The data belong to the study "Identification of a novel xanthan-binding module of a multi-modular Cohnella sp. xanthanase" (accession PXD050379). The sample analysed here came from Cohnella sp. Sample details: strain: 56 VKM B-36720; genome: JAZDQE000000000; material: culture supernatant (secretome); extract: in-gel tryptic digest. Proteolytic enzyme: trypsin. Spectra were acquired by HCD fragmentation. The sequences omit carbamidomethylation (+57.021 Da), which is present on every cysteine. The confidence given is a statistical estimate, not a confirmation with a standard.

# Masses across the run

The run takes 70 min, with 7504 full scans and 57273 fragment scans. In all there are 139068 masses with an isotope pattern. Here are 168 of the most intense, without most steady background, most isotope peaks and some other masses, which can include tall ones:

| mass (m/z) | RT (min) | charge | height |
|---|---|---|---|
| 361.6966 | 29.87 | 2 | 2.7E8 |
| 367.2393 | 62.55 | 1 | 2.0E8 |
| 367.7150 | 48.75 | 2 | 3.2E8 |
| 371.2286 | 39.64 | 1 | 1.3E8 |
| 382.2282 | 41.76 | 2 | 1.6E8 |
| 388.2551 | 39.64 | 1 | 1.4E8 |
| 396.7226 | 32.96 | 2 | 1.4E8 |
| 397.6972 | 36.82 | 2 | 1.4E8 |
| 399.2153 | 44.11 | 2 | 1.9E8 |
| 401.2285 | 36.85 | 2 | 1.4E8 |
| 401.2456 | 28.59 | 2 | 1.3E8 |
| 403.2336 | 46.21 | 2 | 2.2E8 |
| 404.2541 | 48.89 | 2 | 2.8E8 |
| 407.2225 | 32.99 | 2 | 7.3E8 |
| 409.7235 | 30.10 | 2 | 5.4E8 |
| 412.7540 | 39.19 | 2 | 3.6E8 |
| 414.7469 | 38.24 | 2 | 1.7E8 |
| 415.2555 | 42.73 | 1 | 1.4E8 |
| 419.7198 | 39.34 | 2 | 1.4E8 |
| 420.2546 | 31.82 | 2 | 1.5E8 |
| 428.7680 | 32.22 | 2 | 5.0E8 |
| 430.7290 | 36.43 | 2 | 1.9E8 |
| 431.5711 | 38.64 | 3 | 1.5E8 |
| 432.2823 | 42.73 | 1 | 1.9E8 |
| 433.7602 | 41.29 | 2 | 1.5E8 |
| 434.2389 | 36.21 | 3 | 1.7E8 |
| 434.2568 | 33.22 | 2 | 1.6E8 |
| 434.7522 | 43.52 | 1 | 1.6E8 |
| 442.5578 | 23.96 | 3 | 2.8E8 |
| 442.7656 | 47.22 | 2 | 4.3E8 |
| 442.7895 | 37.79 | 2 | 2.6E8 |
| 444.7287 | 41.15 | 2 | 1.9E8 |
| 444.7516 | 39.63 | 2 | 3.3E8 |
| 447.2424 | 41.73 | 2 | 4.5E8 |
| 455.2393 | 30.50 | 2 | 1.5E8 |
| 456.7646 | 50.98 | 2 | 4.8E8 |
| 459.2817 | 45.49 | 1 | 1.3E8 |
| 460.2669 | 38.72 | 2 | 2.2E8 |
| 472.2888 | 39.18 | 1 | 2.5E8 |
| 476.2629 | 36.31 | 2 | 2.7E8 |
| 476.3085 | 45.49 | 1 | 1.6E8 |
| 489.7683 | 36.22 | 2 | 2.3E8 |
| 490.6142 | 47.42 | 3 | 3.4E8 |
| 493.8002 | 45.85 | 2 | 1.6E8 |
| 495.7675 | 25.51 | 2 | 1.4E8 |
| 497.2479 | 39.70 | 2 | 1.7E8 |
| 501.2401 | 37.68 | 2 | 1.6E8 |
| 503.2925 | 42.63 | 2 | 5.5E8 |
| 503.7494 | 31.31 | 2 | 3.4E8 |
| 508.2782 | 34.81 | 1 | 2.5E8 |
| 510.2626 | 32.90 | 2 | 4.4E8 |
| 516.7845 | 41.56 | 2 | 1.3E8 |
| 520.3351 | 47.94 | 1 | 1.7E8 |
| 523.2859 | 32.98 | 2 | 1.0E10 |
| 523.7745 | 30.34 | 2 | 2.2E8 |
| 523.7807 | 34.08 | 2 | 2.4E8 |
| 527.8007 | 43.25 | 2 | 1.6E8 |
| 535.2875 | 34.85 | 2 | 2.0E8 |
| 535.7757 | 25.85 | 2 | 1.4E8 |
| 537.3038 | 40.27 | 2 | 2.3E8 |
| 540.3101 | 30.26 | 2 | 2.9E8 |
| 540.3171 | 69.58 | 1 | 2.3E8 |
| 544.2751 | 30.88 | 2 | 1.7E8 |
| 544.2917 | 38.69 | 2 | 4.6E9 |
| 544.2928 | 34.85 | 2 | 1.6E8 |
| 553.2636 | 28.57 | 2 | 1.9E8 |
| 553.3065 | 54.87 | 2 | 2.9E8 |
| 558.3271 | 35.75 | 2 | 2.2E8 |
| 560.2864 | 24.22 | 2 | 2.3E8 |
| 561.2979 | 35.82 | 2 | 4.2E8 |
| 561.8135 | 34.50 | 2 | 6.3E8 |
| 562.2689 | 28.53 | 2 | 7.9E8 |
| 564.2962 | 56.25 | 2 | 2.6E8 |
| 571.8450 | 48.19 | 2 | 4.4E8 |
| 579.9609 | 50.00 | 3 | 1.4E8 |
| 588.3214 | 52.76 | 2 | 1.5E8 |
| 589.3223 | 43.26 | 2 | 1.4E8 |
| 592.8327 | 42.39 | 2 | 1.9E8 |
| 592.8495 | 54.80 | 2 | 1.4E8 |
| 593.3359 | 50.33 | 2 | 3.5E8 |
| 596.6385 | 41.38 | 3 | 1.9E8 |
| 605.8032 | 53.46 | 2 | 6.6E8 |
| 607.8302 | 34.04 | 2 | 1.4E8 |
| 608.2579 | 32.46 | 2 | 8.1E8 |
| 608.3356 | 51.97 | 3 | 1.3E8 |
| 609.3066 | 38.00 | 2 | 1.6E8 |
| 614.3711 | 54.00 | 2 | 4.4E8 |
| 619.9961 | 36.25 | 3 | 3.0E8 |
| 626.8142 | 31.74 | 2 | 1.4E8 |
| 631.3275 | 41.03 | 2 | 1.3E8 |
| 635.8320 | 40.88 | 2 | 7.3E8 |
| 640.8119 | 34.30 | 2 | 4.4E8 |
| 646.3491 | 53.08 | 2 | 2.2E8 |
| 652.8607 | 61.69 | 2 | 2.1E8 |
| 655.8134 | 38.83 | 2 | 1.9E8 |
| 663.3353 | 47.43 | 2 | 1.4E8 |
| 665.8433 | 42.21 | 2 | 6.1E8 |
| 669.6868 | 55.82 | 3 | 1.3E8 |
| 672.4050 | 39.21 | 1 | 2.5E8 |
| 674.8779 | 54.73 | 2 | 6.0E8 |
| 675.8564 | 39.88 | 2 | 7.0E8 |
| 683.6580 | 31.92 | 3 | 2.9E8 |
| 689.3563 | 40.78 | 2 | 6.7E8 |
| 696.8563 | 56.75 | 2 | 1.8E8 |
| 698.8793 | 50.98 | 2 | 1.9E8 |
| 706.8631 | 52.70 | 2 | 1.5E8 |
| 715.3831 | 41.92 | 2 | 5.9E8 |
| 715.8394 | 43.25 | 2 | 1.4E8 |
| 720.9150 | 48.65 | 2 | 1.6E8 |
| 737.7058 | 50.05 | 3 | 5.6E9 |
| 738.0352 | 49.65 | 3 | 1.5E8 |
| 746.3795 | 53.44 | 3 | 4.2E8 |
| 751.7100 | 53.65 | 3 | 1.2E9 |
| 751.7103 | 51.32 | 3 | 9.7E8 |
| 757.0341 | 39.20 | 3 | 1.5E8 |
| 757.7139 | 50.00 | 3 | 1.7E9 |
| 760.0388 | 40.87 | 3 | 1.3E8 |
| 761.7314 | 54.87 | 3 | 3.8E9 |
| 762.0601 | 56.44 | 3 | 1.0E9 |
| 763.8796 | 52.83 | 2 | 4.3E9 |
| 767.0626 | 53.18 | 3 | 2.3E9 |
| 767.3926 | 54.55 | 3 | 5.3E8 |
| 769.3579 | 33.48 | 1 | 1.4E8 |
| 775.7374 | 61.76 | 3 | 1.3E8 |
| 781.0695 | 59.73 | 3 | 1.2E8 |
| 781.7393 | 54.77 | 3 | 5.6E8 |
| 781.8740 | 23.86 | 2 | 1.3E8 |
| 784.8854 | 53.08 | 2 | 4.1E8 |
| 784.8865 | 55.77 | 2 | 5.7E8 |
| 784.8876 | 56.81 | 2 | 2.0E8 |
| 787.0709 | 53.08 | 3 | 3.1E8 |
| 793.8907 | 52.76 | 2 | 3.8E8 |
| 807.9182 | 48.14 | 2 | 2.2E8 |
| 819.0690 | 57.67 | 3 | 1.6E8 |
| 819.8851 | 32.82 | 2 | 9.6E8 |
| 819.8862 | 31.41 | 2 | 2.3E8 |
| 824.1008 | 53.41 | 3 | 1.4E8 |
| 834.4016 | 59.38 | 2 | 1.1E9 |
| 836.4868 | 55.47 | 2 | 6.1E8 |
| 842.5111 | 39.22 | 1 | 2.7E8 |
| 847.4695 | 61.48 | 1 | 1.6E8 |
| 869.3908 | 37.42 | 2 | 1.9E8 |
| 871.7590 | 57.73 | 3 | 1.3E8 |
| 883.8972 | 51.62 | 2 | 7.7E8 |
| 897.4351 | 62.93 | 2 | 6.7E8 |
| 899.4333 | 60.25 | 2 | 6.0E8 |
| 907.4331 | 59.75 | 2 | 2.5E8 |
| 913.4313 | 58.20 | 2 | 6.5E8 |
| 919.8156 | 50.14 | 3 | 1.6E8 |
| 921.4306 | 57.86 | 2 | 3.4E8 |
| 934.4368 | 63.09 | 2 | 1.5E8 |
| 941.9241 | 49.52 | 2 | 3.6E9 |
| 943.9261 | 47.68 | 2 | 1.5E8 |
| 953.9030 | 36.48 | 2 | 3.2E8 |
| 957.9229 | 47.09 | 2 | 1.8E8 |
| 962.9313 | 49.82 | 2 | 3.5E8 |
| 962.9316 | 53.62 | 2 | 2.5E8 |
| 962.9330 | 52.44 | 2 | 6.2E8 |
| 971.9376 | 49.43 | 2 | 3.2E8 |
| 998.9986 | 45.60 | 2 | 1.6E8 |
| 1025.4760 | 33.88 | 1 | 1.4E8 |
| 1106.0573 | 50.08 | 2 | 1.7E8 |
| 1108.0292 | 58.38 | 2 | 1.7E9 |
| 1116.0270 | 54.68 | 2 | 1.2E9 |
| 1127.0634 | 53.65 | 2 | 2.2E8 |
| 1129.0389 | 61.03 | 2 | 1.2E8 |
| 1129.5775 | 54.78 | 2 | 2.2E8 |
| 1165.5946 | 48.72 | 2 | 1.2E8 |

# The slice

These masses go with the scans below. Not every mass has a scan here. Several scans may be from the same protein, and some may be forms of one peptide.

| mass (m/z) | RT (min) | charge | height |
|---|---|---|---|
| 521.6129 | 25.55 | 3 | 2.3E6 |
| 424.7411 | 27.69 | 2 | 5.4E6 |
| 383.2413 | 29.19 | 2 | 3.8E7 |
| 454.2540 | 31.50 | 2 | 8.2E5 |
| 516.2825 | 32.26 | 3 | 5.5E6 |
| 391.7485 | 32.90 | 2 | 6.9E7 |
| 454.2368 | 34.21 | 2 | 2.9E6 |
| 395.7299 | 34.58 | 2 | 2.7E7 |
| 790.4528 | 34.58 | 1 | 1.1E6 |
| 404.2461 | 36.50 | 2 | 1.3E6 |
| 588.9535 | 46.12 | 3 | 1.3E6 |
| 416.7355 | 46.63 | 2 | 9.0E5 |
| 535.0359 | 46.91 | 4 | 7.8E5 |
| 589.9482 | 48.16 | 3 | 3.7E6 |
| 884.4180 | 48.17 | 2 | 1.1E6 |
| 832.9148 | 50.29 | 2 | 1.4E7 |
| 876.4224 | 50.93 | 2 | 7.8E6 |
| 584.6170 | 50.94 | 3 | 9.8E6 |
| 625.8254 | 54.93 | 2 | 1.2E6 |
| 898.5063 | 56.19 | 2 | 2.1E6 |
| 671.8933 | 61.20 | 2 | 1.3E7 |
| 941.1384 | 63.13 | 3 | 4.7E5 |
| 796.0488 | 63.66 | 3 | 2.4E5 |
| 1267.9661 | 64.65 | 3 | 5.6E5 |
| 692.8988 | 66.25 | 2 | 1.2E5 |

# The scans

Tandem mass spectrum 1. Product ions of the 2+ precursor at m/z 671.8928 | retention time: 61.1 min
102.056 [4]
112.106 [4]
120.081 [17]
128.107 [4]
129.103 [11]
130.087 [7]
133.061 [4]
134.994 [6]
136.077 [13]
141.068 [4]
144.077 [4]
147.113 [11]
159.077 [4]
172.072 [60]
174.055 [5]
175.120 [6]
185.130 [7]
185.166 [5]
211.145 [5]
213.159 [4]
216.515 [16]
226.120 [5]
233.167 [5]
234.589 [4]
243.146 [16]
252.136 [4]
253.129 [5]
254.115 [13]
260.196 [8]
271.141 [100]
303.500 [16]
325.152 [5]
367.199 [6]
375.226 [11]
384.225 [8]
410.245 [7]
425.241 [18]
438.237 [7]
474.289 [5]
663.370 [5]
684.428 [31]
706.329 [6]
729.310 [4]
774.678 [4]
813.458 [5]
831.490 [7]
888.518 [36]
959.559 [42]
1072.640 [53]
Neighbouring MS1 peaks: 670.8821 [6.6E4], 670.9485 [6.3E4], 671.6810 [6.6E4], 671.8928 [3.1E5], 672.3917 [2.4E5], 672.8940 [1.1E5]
Assigned peaks: 147.113 -> y1; 260.196 -> y2; 375.226 -> y3; 474.289 -> y4; 684.428 -> y6; 831.490 -> y7; 888.518 -> y8; 959.559 -> y9; 1072.640 -> y10; 172.072 -> b2; 271.141 -> b3; 384.225 -> b4; 129.103 -> y1-H2O; 130.087 -> y1-NH3; 253.129 -> b3-H2O; 254.115 -> b3-NH3; 367.199 -> b4-NH3; 438.237 -> b5-NH3; 144.077 -> a2; 243.146 -> a3; 663.370 -> precursor-NH3(2+); 185.130 -> int LA; 185.166 -> int VL-CO; 211.145 -> int PL; 213.159 -> int VL; 425.241 -> int PLVD; 120.081 -> imm(F)
Sequence: NGVLAGFPLVDIK
Confidence: high, 99%
Other candidates: none
Source protein: Elongation factor G (fusA, A0ABT6T972, Cohnella hashimotonis)

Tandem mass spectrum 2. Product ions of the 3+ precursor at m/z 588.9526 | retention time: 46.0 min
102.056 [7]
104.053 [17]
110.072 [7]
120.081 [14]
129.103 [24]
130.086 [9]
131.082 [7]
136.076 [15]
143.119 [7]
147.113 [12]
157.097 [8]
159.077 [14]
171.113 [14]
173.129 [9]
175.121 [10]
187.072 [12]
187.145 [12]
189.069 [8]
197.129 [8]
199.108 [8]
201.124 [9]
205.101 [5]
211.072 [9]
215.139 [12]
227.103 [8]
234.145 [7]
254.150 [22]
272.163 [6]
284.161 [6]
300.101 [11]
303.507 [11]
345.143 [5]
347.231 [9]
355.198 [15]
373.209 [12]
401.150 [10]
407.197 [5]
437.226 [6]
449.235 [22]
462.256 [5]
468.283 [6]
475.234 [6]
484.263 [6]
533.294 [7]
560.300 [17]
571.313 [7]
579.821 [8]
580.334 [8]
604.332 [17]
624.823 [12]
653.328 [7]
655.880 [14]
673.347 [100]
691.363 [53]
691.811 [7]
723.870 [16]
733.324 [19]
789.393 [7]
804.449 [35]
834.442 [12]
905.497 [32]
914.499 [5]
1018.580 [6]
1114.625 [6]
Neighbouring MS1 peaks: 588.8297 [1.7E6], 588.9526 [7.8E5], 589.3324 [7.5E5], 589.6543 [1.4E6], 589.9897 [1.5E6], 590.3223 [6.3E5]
Assigned peaks: 175.121 -> y1; 437.226 -> y8(2+); 560.300 -> y10(2+); 624.823 -> y11(2+); 673.347 -> y12(2+); 723.870 -> y13(2+); 789.393 -> y14(2+); 187.072 -> b2; 300.101 -> b3-H2O; 401.150 -> b4-H2O; 102.056 -> a1; 159.077 -> a2; 104.053 -> imm(M); 120.081 -> imm(F)
Sequence: EGMTPEFVRDEVAAGR as its M+1 isotope
Confidence: fairly high, 90%
Other candidates: none
Source protein: Phosphomethylpyrimidine synthase (thiC, A0ABT6TCQ5, Cohnella hashimotonis)

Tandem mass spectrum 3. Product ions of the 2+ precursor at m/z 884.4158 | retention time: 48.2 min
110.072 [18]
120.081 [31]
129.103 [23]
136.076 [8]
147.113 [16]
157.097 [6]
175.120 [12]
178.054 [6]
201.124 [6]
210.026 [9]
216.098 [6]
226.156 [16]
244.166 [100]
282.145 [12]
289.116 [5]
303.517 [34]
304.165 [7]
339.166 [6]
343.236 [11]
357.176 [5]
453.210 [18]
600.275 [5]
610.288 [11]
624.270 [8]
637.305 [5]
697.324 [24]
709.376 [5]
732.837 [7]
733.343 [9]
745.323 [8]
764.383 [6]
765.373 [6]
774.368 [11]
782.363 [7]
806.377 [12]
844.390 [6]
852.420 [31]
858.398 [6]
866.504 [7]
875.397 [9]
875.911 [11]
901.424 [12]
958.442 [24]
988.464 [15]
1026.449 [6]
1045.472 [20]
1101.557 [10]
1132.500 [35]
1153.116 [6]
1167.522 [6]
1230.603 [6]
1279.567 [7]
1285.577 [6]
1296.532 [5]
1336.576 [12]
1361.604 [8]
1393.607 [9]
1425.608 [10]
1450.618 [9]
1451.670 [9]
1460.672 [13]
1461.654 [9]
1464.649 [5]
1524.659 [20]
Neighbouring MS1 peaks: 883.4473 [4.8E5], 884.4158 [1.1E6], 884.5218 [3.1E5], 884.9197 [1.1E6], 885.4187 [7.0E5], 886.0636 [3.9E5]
Assigned peaks: 147.113 -> y1; 244.166 -> y2; 343.236 -> y3; 764.383 -> y6; 901.424 -> y7; 988.464 -> y8; 1101.557 -> y9; 1230.603 -> y10; 1464.649 -> y12; 732.837 -> y12(2+); 806.377 -> y13(2+); 157.097 -> b2; 304.165 -> b3; 1167.522 -> b10; 1296.532 -> b11; 1425.608 -> b12; 1524.659 -> b13; 226.156 -> y2-H2O; 774.368 -> y13-CH4SO(2+); 1361.604 -> b12-CH4SO; 1460.672 -> b13-CH4SO; 129.103 -> a2; 852.420 -> precursor-CH4SO(2+); 875.397 -> precursor-H2O(2+); 875.911 -> precursor-NH3(2+); 201.124 -> int LS; 110.072 -> imm(H); 120.081 -> imm(F); 136.076 -> imm(Y); 733.343 -> y12(2+) isotope
Sequence: GVFSM[Oxidation]ELSHYEEVPK
Confidence: high, 99%
Other candidates: none
Source protein: Elongation factor G (fusA, A0ABT6T972, Cohnella hashimotonis)

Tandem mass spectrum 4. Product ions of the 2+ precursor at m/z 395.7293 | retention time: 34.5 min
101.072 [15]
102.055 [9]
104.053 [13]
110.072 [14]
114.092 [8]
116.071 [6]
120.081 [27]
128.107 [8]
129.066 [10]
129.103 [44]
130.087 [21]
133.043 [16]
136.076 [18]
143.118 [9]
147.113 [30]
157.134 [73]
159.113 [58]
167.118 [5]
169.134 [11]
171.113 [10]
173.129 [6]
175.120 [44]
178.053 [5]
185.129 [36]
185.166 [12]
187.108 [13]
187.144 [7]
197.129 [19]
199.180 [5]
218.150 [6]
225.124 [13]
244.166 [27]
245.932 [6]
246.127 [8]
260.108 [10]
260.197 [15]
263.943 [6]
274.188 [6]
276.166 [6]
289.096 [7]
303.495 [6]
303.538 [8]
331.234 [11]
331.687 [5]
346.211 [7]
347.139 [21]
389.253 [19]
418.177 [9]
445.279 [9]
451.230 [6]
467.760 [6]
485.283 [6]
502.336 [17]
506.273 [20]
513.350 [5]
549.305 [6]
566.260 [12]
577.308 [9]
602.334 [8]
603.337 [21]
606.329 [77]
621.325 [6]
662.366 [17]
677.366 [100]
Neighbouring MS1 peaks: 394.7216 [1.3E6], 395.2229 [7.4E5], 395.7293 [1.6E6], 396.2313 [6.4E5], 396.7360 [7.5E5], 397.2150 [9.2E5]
Assigned peaks: 147.113 -> y1; 260.197 -> y2; 331.234 -> y3; 549.305 -> y5; 606.329 -> y6; 677.366 -> y7; 185.129 -> b2; 129.103 -> y1-H2O; 130.087 -> y1-NH3; 167.118 -> b2-H2O; 157.134 -> a2; 347.139 -> int AGSM; 104.053 -> imm(M)
Sequence: IAGSMALK
Confidence: high, 99%
Other candidates: none
Source protein: Elongation factor G (fusA, A0ABT6T972, Cohnella hashimotonis)

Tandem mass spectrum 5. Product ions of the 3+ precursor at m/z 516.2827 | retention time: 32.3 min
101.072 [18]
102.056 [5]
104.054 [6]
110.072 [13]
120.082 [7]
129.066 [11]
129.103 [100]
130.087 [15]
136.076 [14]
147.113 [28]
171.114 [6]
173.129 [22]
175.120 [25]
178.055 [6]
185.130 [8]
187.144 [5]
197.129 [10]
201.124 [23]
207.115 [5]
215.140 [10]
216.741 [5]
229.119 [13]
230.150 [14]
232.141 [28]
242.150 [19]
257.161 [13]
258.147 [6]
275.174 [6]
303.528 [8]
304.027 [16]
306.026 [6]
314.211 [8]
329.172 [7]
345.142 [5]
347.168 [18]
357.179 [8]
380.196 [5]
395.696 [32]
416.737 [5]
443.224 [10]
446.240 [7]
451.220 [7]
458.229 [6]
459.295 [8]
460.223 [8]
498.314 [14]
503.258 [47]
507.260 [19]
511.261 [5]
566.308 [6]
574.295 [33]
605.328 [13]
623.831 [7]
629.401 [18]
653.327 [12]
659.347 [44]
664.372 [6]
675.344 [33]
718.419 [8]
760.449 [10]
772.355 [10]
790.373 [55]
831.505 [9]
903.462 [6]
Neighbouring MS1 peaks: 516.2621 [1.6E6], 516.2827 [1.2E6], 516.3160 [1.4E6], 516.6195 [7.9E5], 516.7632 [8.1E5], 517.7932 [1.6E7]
Assigned peaks: 147.113 -> y1; 275.174 -> y2; 459.295 -> y4; 629.401 -> y6; 760.449 -> y7; 566.308 -> y10(2+); 623.831 -> y11(2+); 659.347 -> y12(2+); 230.150 -> b2; 129.103 -> y1-H2O; 130.087 -> y1-NH3; 257.161 -> y2-H2O; 258.147 -> y2-NH3; 101.072 -> imm(Q); 104.054 -> imm(M)
Sequence: TKADQDKMGIALQK
Confidence: high, 99%
Other candidates: none
Source protein: Elongation factor G (fusA, A0ABT6T972, Cohnella hashimotonis)

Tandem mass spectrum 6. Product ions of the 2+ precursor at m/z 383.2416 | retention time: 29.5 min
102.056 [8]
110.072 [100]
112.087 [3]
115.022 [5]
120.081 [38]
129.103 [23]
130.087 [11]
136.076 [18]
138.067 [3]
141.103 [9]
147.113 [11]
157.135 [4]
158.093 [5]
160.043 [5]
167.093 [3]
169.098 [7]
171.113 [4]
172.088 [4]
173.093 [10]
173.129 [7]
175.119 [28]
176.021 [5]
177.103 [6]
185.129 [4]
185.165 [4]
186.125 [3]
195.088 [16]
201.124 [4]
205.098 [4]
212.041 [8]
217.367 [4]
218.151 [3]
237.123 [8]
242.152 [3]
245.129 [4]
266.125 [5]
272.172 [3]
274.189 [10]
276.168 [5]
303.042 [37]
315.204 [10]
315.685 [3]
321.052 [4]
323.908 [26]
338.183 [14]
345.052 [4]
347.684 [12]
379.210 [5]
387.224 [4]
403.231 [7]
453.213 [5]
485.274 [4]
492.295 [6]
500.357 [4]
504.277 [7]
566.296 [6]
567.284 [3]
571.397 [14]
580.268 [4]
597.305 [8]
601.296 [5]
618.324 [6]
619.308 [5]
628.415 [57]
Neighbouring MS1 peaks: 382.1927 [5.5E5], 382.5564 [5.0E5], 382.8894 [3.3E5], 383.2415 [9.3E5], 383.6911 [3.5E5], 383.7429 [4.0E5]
Assigned peaks: 175.119 -> y1; 274.189 -> y2; 500.357 -> y4; 571.397 -> y5; 628.415 -> y6; 195.088 -> b2; 266.125 -> b3; 379.210 -> b4; 492.295 -> b5; 158.093 -> y1-NH3; 167.093 -> a2; 242.152 -> int GAL; 110.072 -> imm(H); 112.087 -> imm(R-NH3)
Sequence: HGALIVR
Confidence: high, 99%
Other candidates: none
Source protein: Elongation factor G (fusA, A0ABT6T972, Cohnella hashimotonis)

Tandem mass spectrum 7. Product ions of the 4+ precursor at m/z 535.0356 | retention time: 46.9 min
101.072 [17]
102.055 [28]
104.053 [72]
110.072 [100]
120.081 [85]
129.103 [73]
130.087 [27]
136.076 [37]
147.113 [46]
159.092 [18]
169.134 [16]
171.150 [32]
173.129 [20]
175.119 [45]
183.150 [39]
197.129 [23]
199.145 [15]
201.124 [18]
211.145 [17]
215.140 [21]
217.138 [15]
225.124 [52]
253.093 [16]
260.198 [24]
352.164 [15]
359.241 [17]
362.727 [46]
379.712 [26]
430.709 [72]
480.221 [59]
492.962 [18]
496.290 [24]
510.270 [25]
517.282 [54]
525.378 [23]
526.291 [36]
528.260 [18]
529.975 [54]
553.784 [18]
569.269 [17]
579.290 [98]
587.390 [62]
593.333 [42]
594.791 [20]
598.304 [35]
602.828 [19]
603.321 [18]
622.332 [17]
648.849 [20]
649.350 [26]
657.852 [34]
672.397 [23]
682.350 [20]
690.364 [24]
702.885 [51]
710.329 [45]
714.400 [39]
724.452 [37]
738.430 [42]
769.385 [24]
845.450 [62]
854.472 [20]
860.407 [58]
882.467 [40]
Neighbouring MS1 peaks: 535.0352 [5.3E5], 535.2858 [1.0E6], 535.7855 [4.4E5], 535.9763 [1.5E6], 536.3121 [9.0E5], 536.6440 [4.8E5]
Assigned peaks: 147.113 -> y1; 260.198 -> y2; 738.430 -> y6; 593.333 -> y11(2+); 657.852 -> y12(2+); 714.400 -> y13(2+); 253.093 -> b2; 352.164 -> b3; 480.221 -> b4; 579.290 -> b5; 710.329 -> b6; 129.103 -> y1-H2O; 130.087 -> y1-NH3; 648.849 -> y12-H2O(2+); 101.072 -> imm(Q); 102.055 -> imm(E); 104.053 -> imm(M); 110.072 -> imm(H); 649.350 -> y12-H2O(2+) isotope
Sequence: HDVQVMIEGPGHVPMHLIK
Confidence: high, 99%
Other candidates: none
Source protein: Phosphomethylpyrimidine synthase (thiC, A0ABT6TCQ5, Cohnella hashimotonis)

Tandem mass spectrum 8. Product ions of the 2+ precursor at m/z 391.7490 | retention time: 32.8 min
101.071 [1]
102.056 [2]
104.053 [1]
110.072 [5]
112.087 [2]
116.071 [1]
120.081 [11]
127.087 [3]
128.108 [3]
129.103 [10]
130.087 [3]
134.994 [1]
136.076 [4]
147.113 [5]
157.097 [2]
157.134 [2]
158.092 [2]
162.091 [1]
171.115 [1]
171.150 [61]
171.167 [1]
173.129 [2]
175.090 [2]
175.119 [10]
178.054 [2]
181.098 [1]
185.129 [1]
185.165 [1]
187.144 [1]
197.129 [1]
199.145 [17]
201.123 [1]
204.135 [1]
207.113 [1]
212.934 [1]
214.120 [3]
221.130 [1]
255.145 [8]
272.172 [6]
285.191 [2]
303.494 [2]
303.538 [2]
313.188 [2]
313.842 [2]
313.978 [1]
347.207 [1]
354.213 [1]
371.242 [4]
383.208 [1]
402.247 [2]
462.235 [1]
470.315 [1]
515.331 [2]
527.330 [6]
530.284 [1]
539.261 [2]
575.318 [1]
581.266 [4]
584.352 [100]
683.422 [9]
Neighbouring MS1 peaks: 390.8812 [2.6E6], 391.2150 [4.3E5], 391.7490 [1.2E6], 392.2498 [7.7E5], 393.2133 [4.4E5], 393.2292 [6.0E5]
Assigned peaks: 175.119 -> y1; 272.172 -> y2; 371.242 -> y3; 527.330 -> y5; 584.352 -> y6; 683.422 -> y7; 199.145 -> b2; 313.188 -> b4; 158.092 -> y1-NH3; 255.145 -> y2-NH3; 354.213 -> y3-NH3; 171.150 -> a2; 285.191 -> a4; 129.103 -> int VG-CO; 157.097 -> int VG; 197.129 -> int VP; 214.120 -> int VGG; 112.087 -> imm(R-NH3)
Sequence: VVGGVVPR
Confidence: high, 99%
Other candidates: none
Source protein: Elongation factor G (fusA, A0ABT6T972, Cohnella hashimotonis)

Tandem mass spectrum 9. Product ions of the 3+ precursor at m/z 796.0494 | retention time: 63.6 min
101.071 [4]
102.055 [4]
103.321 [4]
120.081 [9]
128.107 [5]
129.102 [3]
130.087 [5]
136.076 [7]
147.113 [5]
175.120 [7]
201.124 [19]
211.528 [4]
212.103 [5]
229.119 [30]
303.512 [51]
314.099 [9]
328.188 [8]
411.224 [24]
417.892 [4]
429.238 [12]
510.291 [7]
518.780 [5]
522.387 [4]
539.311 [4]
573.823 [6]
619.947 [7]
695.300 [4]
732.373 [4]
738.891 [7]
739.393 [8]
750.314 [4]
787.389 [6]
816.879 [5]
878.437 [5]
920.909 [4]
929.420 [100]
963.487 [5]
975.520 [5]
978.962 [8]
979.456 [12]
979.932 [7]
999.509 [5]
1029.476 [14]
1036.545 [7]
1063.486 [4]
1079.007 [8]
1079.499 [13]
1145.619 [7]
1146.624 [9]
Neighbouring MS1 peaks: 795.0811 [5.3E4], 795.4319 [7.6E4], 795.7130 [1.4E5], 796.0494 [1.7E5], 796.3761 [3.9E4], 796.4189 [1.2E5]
Assigned peaks: 175.120 -> y1; 1036.545 -> y9; 518.780 -> y9(2+); 929.420 -> y16(2+); 978.962 -> y17(2+); 1029.476 -> y18(2+); 1079.007 -> y19(2+); 229.119 -> b2; 328.188 -> b3; 429.238 -> b4; 732.373 -> y6-NH3; 920.909 -> y16-NH3(2+); 411.224 -> b4-H2O; 510.291 -> b5-H2O; 201.124 -> a2; 102.055 -> imm(E); 136.076 -> imm(Y); 979.456 -> y17(2+) isotope
Sequence: VEVTVPEEYMGDVMGMLSSRR as its M+1 isotope
Confidence: fairly high, 90%
Other candidates: none
Source protein: Elongation factor G (fusA, A0ABT6T972, Cohnella hashimotonis)

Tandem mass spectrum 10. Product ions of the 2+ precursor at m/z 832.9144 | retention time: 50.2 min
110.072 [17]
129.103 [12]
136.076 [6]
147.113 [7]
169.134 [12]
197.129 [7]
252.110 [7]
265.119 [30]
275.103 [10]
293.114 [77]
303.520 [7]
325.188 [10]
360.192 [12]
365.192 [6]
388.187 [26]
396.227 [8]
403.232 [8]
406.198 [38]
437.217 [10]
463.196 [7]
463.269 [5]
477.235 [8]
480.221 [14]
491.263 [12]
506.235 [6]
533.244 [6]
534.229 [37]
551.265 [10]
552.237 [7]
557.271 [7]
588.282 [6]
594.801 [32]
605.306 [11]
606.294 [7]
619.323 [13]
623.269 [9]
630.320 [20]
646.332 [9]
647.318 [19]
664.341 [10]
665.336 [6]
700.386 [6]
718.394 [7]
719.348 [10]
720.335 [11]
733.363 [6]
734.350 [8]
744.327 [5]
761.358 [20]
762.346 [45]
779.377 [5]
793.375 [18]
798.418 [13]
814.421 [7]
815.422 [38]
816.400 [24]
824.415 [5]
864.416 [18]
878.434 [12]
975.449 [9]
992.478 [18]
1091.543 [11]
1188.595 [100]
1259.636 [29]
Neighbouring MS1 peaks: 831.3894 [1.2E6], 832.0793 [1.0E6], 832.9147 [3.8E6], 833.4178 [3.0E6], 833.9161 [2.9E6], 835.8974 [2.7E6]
Assigned peaks: 147.113 -> y1; 623.269 -> y5; 793.375 -> y7; 864.416 -> y8; 992.478 -> y9; 1091.543 -> y10; 1188.595 -> y11; 594.801 -> y11(2+); 1259.636 -> y12; 630.320 -> y12(2+); 293.114 -> b2; 406.198 -> b3; 477.235 -> b4; 129.103 -> y1-H2O; 975.449 -> y9-NH3; 275.103 -> b2-H2O; 388.187 -> b3-H2O; 265.119 -> a2; 169.134 -> int PV-CO; 197.129 -> int PV; 325.188 -> int PVQ; 396.227 -> int APVQ; 136.076 -> imm(Y)
Sequence: EYIAPVQAGIEESMK
Confidence: high, 99%
Other candidates: none
Source protein: Elongation factor G (fusA, A0ABT6T972, Cohnella hashimotonis)

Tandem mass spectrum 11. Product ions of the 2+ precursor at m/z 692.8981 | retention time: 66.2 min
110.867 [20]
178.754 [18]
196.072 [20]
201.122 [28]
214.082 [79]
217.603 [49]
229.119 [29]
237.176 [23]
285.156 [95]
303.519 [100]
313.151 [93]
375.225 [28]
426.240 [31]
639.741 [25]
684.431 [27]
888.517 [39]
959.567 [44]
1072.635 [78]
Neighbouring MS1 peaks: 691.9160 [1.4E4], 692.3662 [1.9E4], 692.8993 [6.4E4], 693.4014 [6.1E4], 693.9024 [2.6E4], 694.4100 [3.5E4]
Compared with scan 1, this peptide measures about 42.01 Da heavier. The peaks in common include that scan's y3, y6, y8, y9 and y10. Shifted by that mass: scan 1's b2 to 214.082, b3 to 313.151, b4 to 426.240.
Assigned peaks: 375.225 -> y3; 684.431 -> y6; 888.517 -> y8; 959.567 -> y9; 1072.635 -> y10; 214.082 -> b2; 313.151 -> b3; 426.240 -> b4; 196.072 -> b2-H2O; 285.156 -> a3; 201.122 -> int DI-CO; 229.119 -> int DI
Sequence: [Acetyl]-NGVLAGFPLVDIK
Confidence: fairly high, 85%
Other candidates: none
Source protein: Elongation factor G (fusA, A0ABT6T972, Cohnella hashimotonis)

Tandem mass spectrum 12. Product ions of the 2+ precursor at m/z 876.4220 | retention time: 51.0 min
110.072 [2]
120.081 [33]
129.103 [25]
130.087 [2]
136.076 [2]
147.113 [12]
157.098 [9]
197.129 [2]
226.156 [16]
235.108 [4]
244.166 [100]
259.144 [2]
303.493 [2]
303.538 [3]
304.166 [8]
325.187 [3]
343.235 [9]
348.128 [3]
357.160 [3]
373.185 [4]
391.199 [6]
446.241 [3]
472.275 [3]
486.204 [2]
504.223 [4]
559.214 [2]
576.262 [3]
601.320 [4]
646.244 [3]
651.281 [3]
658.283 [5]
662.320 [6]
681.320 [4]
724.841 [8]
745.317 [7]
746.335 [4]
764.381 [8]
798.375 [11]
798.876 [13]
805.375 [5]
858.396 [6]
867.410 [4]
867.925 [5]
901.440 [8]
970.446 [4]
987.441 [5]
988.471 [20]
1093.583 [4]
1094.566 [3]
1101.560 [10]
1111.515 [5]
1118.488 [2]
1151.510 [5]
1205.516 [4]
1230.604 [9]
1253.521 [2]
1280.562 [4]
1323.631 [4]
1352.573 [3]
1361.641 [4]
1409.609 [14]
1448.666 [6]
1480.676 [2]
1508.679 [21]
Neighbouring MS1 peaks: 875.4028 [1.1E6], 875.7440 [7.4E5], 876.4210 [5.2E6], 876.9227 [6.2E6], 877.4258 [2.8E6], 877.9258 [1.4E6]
Against scan 3, this peptide measures about 15.99 Da lighter. The peaks in common include scan 3's b3, y1, y2, y3, y6, y7, y9 and y10. Moved by the same mass: scan 3's b10 to 1151.510, b11 to 1280.562, b12 to 1409.609, b13 to 1508.679, y12 to 1448.666.
Assigned peaks: 147.113 -> y1; 244.166 -> y2; 343.235 -> y3; 472.275 -> y4; 601.320 -> y5; 764.381 -> y6; 901.440 -> y7; 1101.560 -> y9; 1230.604 -> y10; 1361.641 -> y11; 681.320 -> y11(2+); 1448.666 -> y12; 724.841 -> y12(2+); 798.375 -> y13(2+); 157.098 -> b2; 304.166 -> b3; 391.199 -> b4; 651.281 -> b6; 1151.510 -> b10; 576.262 -> b10(2+); 1280.562 -> b11; 1409.609 -> b12; 1508.679 -> b13; 130.087 -> y1-NH3; 226.156 -> y2-H2O; 373.185 -> b4-H2O; 504.223 -> b5-H2O; 970.446 -> b9-H2O; 129.103 -> a2; 1480.676 -> a13; 867.410 -> precursor-H2O(2+); 197.129 -> int VP; 235.108 -> int FS; 559.214 -> int HYEE; 110.072 -> imm(H); 120.081 -> imm(F); 136.076 -> imm(Y); 798.876 -> y13(2+) isotope
Sequence: GVFSMELSHYEEVPK
Confidence: high, 99%
Other candidates: none
Source protein: Elongation factor G (fusA, A0ABT6T972, Cohnella hashimotonis)

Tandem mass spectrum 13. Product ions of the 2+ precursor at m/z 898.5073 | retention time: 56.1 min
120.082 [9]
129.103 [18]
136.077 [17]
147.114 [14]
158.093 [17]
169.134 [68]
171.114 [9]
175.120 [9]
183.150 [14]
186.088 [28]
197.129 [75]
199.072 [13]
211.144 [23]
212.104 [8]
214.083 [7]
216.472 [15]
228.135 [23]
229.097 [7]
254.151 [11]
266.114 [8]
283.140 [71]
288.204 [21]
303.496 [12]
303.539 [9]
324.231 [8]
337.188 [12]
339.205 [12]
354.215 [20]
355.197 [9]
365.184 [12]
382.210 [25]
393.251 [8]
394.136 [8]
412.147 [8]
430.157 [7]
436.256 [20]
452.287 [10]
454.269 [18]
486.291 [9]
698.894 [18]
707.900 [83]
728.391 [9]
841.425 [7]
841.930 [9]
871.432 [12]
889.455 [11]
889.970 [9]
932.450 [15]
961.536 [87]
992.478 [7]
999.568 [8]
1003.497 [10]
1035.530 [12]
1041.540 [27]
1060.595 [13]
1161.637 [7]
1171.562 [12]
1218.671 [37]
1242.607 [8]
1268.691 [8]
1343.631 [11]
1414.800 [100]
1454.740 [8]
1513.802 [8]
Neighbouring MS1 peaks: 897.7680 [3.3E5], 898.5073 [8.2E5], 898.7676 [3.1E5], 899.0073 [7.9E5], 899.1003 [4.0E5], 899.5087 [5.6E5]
Assigned peaks: 147.114 -> y1; 961.536 -> y8; 1060.595 -> y9; 1161.637 -> y10; 1218.671 -> y11; 1414.800 -> y13; 707.900 -> y13(2+); 186.088 -> b2; 283.140 -> b3; 382.210 -> b4; 129.103 -> y1-H2O; 698.894 -> y13-H2O(2+); 266.114 -> b3-NH3; 365.184 -> b4-NH3; 158.093 -> a2; 354.215 -> a4; 169.134 -> int PV-CO; 183.150 -> int PI-CO; 197.129 -> int PV; 211.144 -> int PI; 254.151 -> int PVG; 355.197 -> int PVGT; 393.251 -> int PVPV; 454.269 -> int PVGTV; 136.077 -> imm(Y)
Sequence: NAPVPVGTVPIYQALEK
Confidence: high, 99%
Other candidates: none
Source protein: Phosphomethylpyrimidine synthase (thiC, A0ABT6TCQ5, Cohnella hashimotonis)

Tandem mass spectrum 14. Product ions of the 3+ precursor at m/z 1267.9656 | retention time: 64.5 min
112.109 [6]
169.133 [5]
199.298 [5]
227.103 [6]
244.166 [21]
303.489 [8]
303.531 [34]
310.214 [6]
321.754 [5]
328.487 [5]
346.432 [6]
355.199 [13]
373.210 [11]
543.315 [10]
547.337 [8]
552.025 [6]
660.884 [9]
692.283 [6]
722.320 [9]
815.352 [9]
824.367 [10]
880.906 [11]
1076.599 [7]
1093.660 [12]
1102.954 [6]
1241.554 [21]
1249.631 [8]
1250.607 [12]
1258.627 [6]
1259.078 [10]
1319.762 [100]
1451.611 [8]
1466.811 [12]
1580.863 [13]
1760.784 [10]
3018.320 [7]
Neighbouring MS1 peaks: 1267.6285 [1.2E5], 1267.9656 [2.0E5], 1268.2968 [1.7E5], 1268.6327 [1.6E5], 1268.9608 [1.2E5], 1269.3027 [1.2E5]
Assigned peaks: 244.166 -> y2; 373.210 -> y3; 543.315 -> y5; 1093.660 -> y10; 547.337 -> y10(2+); 1319.762 -> y12; 1466.811 -> y13; 1580.863 -> y14; 692.283 -> b7; 1451.611 -> b13; 824.367 -> b15(2+); 1760.784 -> b16; 880.906 -> b16(2+); 1241.554 -> b22(2+); 355.199 -> y3-H2O; 815.352 -> b15-H2O(2+); 227.103 -> int PE; 310.214 -> int PVI
Sequence: DTTTGDTLCDEKNPVILESMNFPEPVIQLAVEPK as its M+1 isotope
Confidence: fairly high, 90%
Other candidates: none
Source protein: Elongation factor G (fusA, A0ABT6T972, Cohnella hashimotonis)

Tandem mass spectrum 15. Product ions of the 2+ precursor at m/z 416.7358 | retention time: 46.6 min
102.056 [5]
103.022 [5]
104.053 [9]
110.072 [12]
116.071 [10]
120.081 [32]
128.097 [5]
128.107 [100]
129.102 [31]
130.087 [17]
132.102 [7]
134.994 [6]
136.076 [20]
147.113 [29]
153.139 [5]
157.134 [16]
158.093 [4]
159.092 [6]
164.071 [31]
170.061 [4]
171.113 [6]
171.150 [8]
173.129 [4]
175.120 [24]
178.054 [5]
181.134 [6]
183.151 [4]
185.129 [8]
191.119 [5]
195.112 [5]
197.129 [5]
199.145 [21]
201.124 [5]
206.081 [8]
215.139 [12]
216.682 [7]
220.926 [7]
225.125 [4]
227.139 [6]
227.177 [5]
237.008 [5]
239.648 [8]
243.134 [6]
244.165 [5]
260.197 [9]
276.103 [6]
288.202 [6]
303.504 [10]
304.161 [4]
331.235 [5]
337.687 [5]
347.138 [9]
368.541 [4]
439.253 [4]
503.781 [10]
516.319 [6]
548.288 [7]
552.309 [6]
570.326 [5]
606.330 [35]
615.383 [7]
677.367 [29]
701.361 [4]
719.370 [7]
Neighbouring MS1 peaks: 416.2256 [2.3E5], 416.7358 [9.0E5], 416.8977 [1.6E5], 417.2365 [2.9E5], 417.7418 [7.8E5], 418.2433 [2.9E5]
Against scan 4, the neutral mass is about 42.01 Da heavier. Shared peaks include scan 4's y1, y2, y3, y6 and y7. Moved by the same mass: that scan's b2 to 227.139.
Assigned peaks: 147.113 -> y1; 260.197 -> y2; 331.235 -> y3; 606.330 -> y6; 677.367 -> y7; 227.139 -> b2; 129.102 -> y1-H2O; 130.087 -> y1-NH3; 128.107 -> a1; 199.145 -> a2; 276.103 -> int GSM; 347.138 -> int AGSM; 104.053 -> imm(M)
Sequence: [Acetyl]-IAGSMALK
Confidence: fairly high, 85%
Other candidates: none
Source protein: Elongation factor G (fusA, A0ABT6T972, Cohnella hashimotonis)

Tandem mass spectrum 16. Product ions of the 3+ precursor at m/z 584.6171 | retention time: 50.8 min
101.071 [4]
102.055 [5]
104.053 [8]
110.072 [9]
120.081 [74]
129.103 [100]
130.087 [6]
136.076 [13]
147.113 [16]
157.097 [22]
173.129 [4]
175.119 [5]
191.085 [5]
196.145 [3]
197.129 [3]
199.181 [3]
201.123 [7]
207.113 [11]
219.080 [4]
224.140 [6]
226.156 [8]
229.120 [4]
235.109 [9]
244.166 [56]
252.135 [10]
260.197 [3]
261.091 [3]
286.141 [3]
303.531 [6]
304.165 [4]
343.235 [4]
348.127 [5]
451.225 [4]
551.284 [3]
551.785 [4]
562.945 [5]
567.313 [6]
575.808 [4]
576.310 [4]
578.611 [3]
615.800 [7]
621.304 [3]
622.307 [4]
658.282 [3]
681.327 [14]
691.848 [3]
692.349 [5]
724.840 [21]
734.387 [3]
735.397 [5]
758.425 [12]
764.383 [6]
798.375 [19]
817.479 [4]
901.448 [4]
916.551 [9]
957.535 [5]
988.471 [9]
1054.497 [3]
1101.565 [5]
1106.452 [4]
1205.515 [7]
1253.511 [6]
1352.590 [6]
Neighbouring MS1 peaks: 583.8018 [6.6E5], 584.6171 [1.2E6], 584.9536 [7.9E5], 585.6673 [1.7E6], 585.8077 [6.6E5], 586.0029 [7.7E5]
Same neutral mass as scan 12, in a different charge state and at about the same time. The peaks in common include scan 12's y2, y3, y6, y7, y9, y11(2+), y12(2+) and y13(2+).
Assigned peaks: 147.113 -> y1; 244.166 -> y2; 343.235 -> y3; 764.383 -> y6; 901.448 -> y7; 451.225 -> y7(2+); 1101.565 -> y9; 551.284 -> y9(2+); 615.800 -> y10(2+); 681.327 -> y11(2+); 724.840 -> y12(2+); 798.375 -> y13(2+); 157.097 -> b2; 304.165 -> b3; 130.087 -> y1-NH3; 226.156 -> y2-H2O; 129.103 -> a2; 578.611 -> precursor-H2O(3+); 173.129 -> int LS-CO; 191.085 -> int SM-CO; 197.129 -> int VP; 201.123 -> int LS; 207.113 -> int FS-CO; 219.080 -> int SM; 229.120 -> int EV; 235.109 -> int FS; 261.091 -> int ME; 102.055 -> imm(E); 104.053 -> imm(M); 110.072 -> imm(H); 120.081 -> imm(F); 136.076 -> imm(Y); 551.785 -> y9(2+) isotope
Sequence: GVFSMELSHYEEVPK
Confidence: high, 99%
Other candidates: none
Source protein: Elongation factor G (fusA, A0ABT6T972, Cohnella hashimotonis)

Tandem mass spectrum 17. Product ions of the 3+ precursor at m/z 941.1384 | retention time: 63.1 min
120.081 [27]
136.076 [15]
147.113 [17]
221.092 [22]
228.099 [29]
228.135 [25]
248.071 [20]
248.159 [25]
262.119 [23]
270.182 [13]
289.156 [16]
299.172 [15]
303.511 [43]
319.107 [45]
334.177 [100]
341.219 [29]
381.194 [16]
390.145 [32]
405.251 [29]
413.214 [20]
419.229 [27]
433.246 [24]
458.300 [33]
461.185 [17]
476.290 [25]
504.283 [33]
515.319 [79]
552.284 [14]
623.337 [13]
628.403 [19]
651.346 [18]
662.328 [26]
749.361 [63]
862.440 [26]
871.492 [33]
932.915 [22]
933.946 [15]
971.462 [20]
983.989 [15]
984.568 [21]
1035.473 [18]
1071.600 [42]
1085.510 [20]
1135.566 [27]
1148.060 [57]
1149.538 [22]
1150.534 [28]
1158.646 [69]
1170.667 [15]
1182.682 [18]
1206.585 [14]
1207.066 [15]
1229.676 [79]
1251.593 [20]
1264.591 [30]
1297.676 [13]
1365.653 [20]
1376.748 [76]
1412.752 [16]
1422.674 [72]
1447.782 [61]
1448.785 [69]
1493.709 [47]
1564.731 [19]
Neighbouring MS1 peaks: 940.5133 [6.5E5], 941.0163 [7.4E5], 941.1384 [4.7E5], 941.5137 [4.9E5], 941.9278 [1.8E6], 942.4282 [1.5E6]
Assigned peaks: 933.946 -> y16(2+); 1148.060 -> y21(2+); 228.135 -> b2; 299.172 -> b3; 413.214 -> b4; 552.284 -> y9-H2O(2+); 1085.510 -> b21-NH3(2+); 1135.566 -> b22-H2O(2+); 1264.591 -> b24-NH3(2+)
Sequence: INANIGNSAVASSIEEEVEKMTWATR as its M+1 isotope
Confidence: low, 60%
Other candidates: none
Source protein: a variant or close relative of Phosphomethylpyrimidine synthase (thiC, A0ABT6TCQ5, Cohnella hashimotonis), if the peptide is right

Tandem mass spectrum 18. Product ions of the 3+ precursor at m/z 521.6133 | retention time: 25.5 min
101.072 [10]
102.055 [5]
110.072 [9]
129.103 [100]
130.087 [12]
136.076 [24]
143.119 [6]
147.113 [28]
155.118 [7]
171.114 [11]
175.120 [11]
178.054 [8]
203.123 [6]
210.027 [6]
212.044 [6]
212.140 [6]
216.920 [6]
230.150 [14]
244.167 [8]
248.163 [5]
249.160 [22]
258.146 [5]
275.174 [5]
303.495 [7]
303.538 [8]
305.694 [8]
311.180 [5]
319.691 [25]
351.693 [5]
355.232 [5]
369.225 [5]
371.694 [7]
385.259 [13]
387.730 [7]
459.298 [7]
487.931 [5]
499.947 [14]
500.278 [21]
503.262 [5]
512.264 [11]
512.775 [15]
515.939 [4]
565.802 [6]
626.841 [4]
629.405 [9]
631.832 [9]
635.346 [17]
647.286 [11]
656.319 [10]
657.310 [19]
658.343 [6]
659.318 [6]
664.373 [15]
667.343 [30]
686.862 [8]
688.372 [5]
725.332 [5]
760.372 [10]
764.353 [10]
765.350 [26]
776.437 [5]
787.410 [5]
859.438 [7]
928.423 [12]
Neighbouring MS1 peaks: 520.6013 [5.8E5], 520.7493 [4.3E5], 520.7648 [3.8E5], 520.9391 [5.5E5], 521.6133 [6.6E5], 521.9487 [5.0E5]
Relative to scan 5, this peptide measures about 15.99 Da heavier. Recurring here: scan 5's b2, y1, y2, y4 and y6. Moved by the same mass, divided by the ion's charge: that scan's y7 to 776.437, y11(2+) to 631.832, y12(2+) to 667.343.
Assigned peaks: 147.113 -> y1; 275.174 -> y2; 459.298 -> y4; 629.405 -> y6; 776.437 -> y7; 631.832 -> y11(2+); 667.343 -> y12(2+); 487.931 -> y13(3+); 230.150 -> b2; 787.410 -> b7; 129.103 -> y1-H2O; 130.087 -> y1-NH3; 258.146 -> y2-NH3; 565.802 -> y10-NH3(2+); 635.346 -> y12-CH4SO(2+); 658.343 -> y12-H2O(2+); 212.140 -> b2-H2O; 515.939 -> precursor-NH3(3+); 101.072 -> imm(Q)
Sequence: TKADQDKM[Oxidation]GIALQK
Confidence: high, 99%
Other candidates: none
Source protein: Elongation factor G (fusA, A0ABT6T972, Cohnella hashimotonis)

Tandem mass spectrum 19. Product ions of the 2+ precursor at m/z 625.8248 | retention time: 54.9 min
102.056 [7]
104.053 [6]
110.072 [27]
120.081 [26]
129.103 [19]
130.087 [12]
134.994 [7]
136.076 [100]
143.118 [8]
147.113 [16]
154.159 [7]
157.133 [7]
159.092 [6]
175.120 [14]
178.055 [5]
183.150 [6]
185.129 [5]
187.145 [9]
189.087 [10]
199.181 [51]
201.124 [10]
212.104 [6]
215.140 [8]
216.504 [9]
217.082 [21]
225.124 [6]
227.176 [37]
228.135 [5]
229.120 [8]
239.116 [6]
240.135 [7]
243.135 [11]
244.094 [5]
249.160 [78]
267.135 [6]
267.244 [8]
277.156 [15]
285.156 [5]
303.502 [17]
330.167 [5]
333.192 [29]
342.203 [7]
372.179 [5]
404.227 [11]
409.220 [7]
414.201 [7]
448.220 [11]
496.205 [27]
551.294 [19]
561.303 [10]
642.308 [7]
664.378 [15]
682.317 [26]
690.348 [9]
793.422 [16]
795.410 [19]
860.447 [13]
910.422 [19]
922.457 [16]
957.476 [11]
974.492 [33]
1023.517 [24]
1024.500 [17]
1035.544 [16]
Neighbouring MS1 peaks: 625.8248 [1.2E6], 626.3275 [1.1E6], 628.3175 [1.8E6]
Assigned peaks: 147.113 -> y1; 333.192 -> y2; 860.447 -> y7; 974.492 -> y8; 277.156 -> b2; 448.220 -> b4; 561.303 -> b5; 690.348 -> b6; 129.103 -> y1-H2O; 130.087 -> y1-NH3; 957.476 -> y8-NH3; 249.160 -> a2; 285.156 -> int LNG; 414.201 -> int NGLE; 102.056 -> imm(E); 136.076 -> imm(Y); 159.092 -> imm(W)
Sequence: YLNGLEIDWK
Confidence: high, 99%
Other candidates: none
Source protein: Iron-sulfur cluster assembly accessory protein (KB449_04860, A0ABT6TBS1, Cohnella hashimotonis)
Probable second peptide in the scan: SELEELFAASR (2+), giving 175.120 -> y1; 217.082 -> b2; 330.167 -> b3; 404.227 -> y4; 551.294 -> y5; 664.378 -> y6; 793.422 -> y7; 922.457 -> y8; 1035.544 -> y9

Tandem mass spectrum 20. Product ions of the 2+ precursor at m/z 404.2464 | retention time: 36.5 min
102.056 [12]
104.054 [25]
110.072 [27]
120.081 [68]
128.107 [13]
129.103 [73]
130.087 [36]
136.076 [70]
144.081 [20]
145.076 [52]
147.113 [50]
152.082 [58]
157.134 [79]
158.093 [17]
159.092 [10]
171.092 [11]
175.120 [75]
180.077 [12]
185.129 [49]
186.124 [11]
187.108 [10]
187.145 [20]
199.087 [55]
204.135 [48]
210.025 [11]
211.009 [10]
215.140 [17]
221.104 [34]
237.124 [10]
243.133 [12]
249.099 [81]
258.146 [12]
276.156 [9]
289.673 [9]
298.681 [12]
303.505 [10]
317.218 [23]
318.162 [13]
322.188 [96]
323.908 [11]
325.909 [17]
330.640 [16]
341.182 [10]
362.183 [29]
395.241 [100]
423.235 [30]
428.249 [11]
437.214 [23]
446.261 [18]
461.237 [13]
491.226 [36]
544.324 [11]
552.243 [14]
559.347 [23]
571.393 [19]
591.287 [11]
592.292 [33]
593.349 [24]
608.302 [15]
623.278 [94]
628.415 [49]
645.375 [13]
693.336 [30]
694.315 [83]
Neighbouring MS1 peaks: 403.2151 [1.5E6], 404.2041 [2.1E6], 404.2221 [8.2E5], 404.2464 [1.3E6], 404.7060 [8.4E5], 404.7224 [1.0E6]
Assigned peaks: 175.120 -> y1; 571.393 -> y5; 628.415 -> y6; 180.077 -> b1; 158.093 -> y1-NH3; 152.082 -> a1; 395.241 -> precursor-H2O(2+); 110.072 -> imm(H)
Sequence: [Acetyl]-HGALIVR
Confidence: very low, 30%
Other candidates: none
Source protein: Elongation factor G (fusA, A0ABT6T972, Cohnella hashimotonis), if the peptide is right

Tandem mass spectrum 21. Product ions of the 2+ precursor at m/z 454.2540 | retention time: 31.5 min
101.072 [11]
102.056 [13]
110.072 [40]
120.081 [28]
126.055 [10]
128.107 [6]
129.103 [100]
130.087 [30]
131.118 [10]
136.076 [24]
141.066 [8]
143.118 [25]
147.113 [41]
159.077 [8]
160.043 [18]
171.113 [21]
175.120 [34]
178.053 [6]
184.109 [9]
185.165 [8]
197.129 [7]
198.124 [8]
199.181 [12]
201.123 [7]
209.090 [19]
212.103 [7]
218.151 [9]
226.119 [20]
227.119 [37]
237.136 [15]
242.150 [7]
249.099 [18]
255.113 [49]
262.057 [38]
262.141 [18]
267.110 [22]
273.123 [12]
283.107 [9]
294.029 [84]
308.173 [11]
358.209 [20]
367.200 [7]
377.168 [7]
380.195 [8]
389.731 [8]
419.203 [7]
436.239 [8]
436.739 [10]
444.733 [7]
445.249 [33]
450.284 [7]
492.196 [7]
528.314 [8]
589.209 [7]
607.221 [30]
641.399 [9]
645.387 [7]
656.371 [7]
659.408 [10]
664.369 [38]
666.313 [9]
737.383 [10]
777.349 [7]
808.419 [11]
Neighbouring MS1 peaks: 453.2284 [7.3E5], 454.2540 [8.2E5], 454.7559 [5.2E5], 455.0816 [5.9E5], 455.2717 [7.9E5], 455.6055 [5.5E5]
Assigned peaks: 147.113 -> y1; 358.209 -> y3; 528.314 -> y5; 641.399 -> y6; 389.731 -> y7(2+); 267.110 -> b2; 380.195 -> b3; 129.103 -> y1-H2O; 130.087 -> y1-NH3; 249.099 -> b2-H2O; 419.203 -> b4-H2O; 102.056 -> a1; 445.249 -> precursor-H2O(2+); 308.173 -> int HLG; 110.072 -> imm(H)
Sequence: EHLGLPNK
Confidence: high, 99%
Other candidates: none
Source protein: Phosphomethylpyrimidine synthase (thiC, A0ABT6TCQ5, Cohnella hashimotonis)

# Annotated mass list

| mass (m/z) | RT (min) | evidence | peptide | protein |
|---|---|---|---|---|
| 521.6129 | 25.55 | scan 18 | TKADQDKM[Oxidation]GIALQK | fusA |
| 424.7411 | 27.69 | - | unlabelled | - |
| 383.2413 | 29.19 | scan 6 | HGALIVR | fusA |
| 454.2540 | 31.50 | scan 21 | EHLGLPNK | thiC |
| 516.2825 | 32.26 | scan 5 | TKADQDKMGIALQK | fusA |
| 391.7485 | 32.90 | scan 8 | VVGGVVPR | fusA |
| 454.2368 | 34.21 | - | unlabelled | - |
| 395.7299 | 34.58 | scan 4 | IAGSMALK | fusA |
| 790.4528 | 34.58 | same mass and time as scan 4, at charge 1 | IAGSMALK | fusA |
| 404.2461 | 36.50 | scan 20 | [Acetyl]-HGALIVR (only a guess) | fusA, if the peptide is right |
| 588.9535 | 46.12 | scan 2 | EGMTPEFVRDEVAAGR as its M+1 isotope | thiC |
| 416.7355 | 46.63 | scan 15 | [Acetyl]-IAGSMALK | fusA |
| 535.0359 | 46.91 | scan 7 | HDVQVMIEGPGHVPMHLIK | thiC |
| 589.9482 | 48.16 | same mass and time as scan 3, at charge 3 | GVFSM[Oxidation]ELSHYEEVPK | fusA |
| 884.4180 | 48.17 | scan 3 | GVFSM[Oxidation]ELSHYEEVPK | fusA |
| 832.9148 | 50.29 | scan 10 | EYIAPVQAGIEESMK | fusA |
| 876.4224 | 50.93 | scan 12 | GVFSMELSHYEEVPK | fusA |
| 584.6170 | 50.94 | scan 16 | GVFSMELSHYEEVPK | fusA |
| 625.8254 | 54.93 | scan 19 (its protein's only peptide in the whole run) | YLNGLEIDWK | Iron-sulfur cluster assembly accessory protein (A0ABT6TBS1) (rests on one peptide) |
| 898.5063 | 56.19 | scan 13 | NAPVPVGTVPIYQALEK | thiC |
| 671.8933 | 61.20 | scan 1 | NGVLAGFPLVDIK | fusA |
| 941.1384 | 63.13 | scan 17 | INANIGNSAVASSIEEEVEKMTWATR as its M+1 isotope (uncertain) | a variant or close relative of thiC, if the peptide is right |
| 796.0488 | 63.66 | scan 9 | VEVTVPEEYMGDVMGMLSSRR as its M+1 isotope | fusA |
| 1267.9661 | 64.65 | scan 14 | DTTTGDTLCDEKNPVILESMNFPEPVIQLAVEPK as its M+1 isotope | fusA |
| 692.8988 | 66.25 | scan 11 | [Acetyl]-NGVLAGFPLVDIK | fusA |

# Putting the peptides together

- Scans 1, 3, 4, 5, 6, 8, 9, 10, 11, 12, 14, 15, 16 and 18: 9 peptides of Elongation factor G (fusA, A0ABT6T972, Cohnella hashimotonis). These scans cover residues 380-427, 526-561, 581-588, 605-625, 635-641 and 664-678 of its 691 residues. Scan 20 may belong here too.
- Scans 2, 7, 13 and 21: 4 peptides of Phosphomethylpyrimidine synthase (thiC, A0ABT6TCQ5, Cohnella hashimotonis). These scans cover residues 148-163, 238-254, 378-396 and 452-459 of its 584 residues. Scan 17 may belong here too.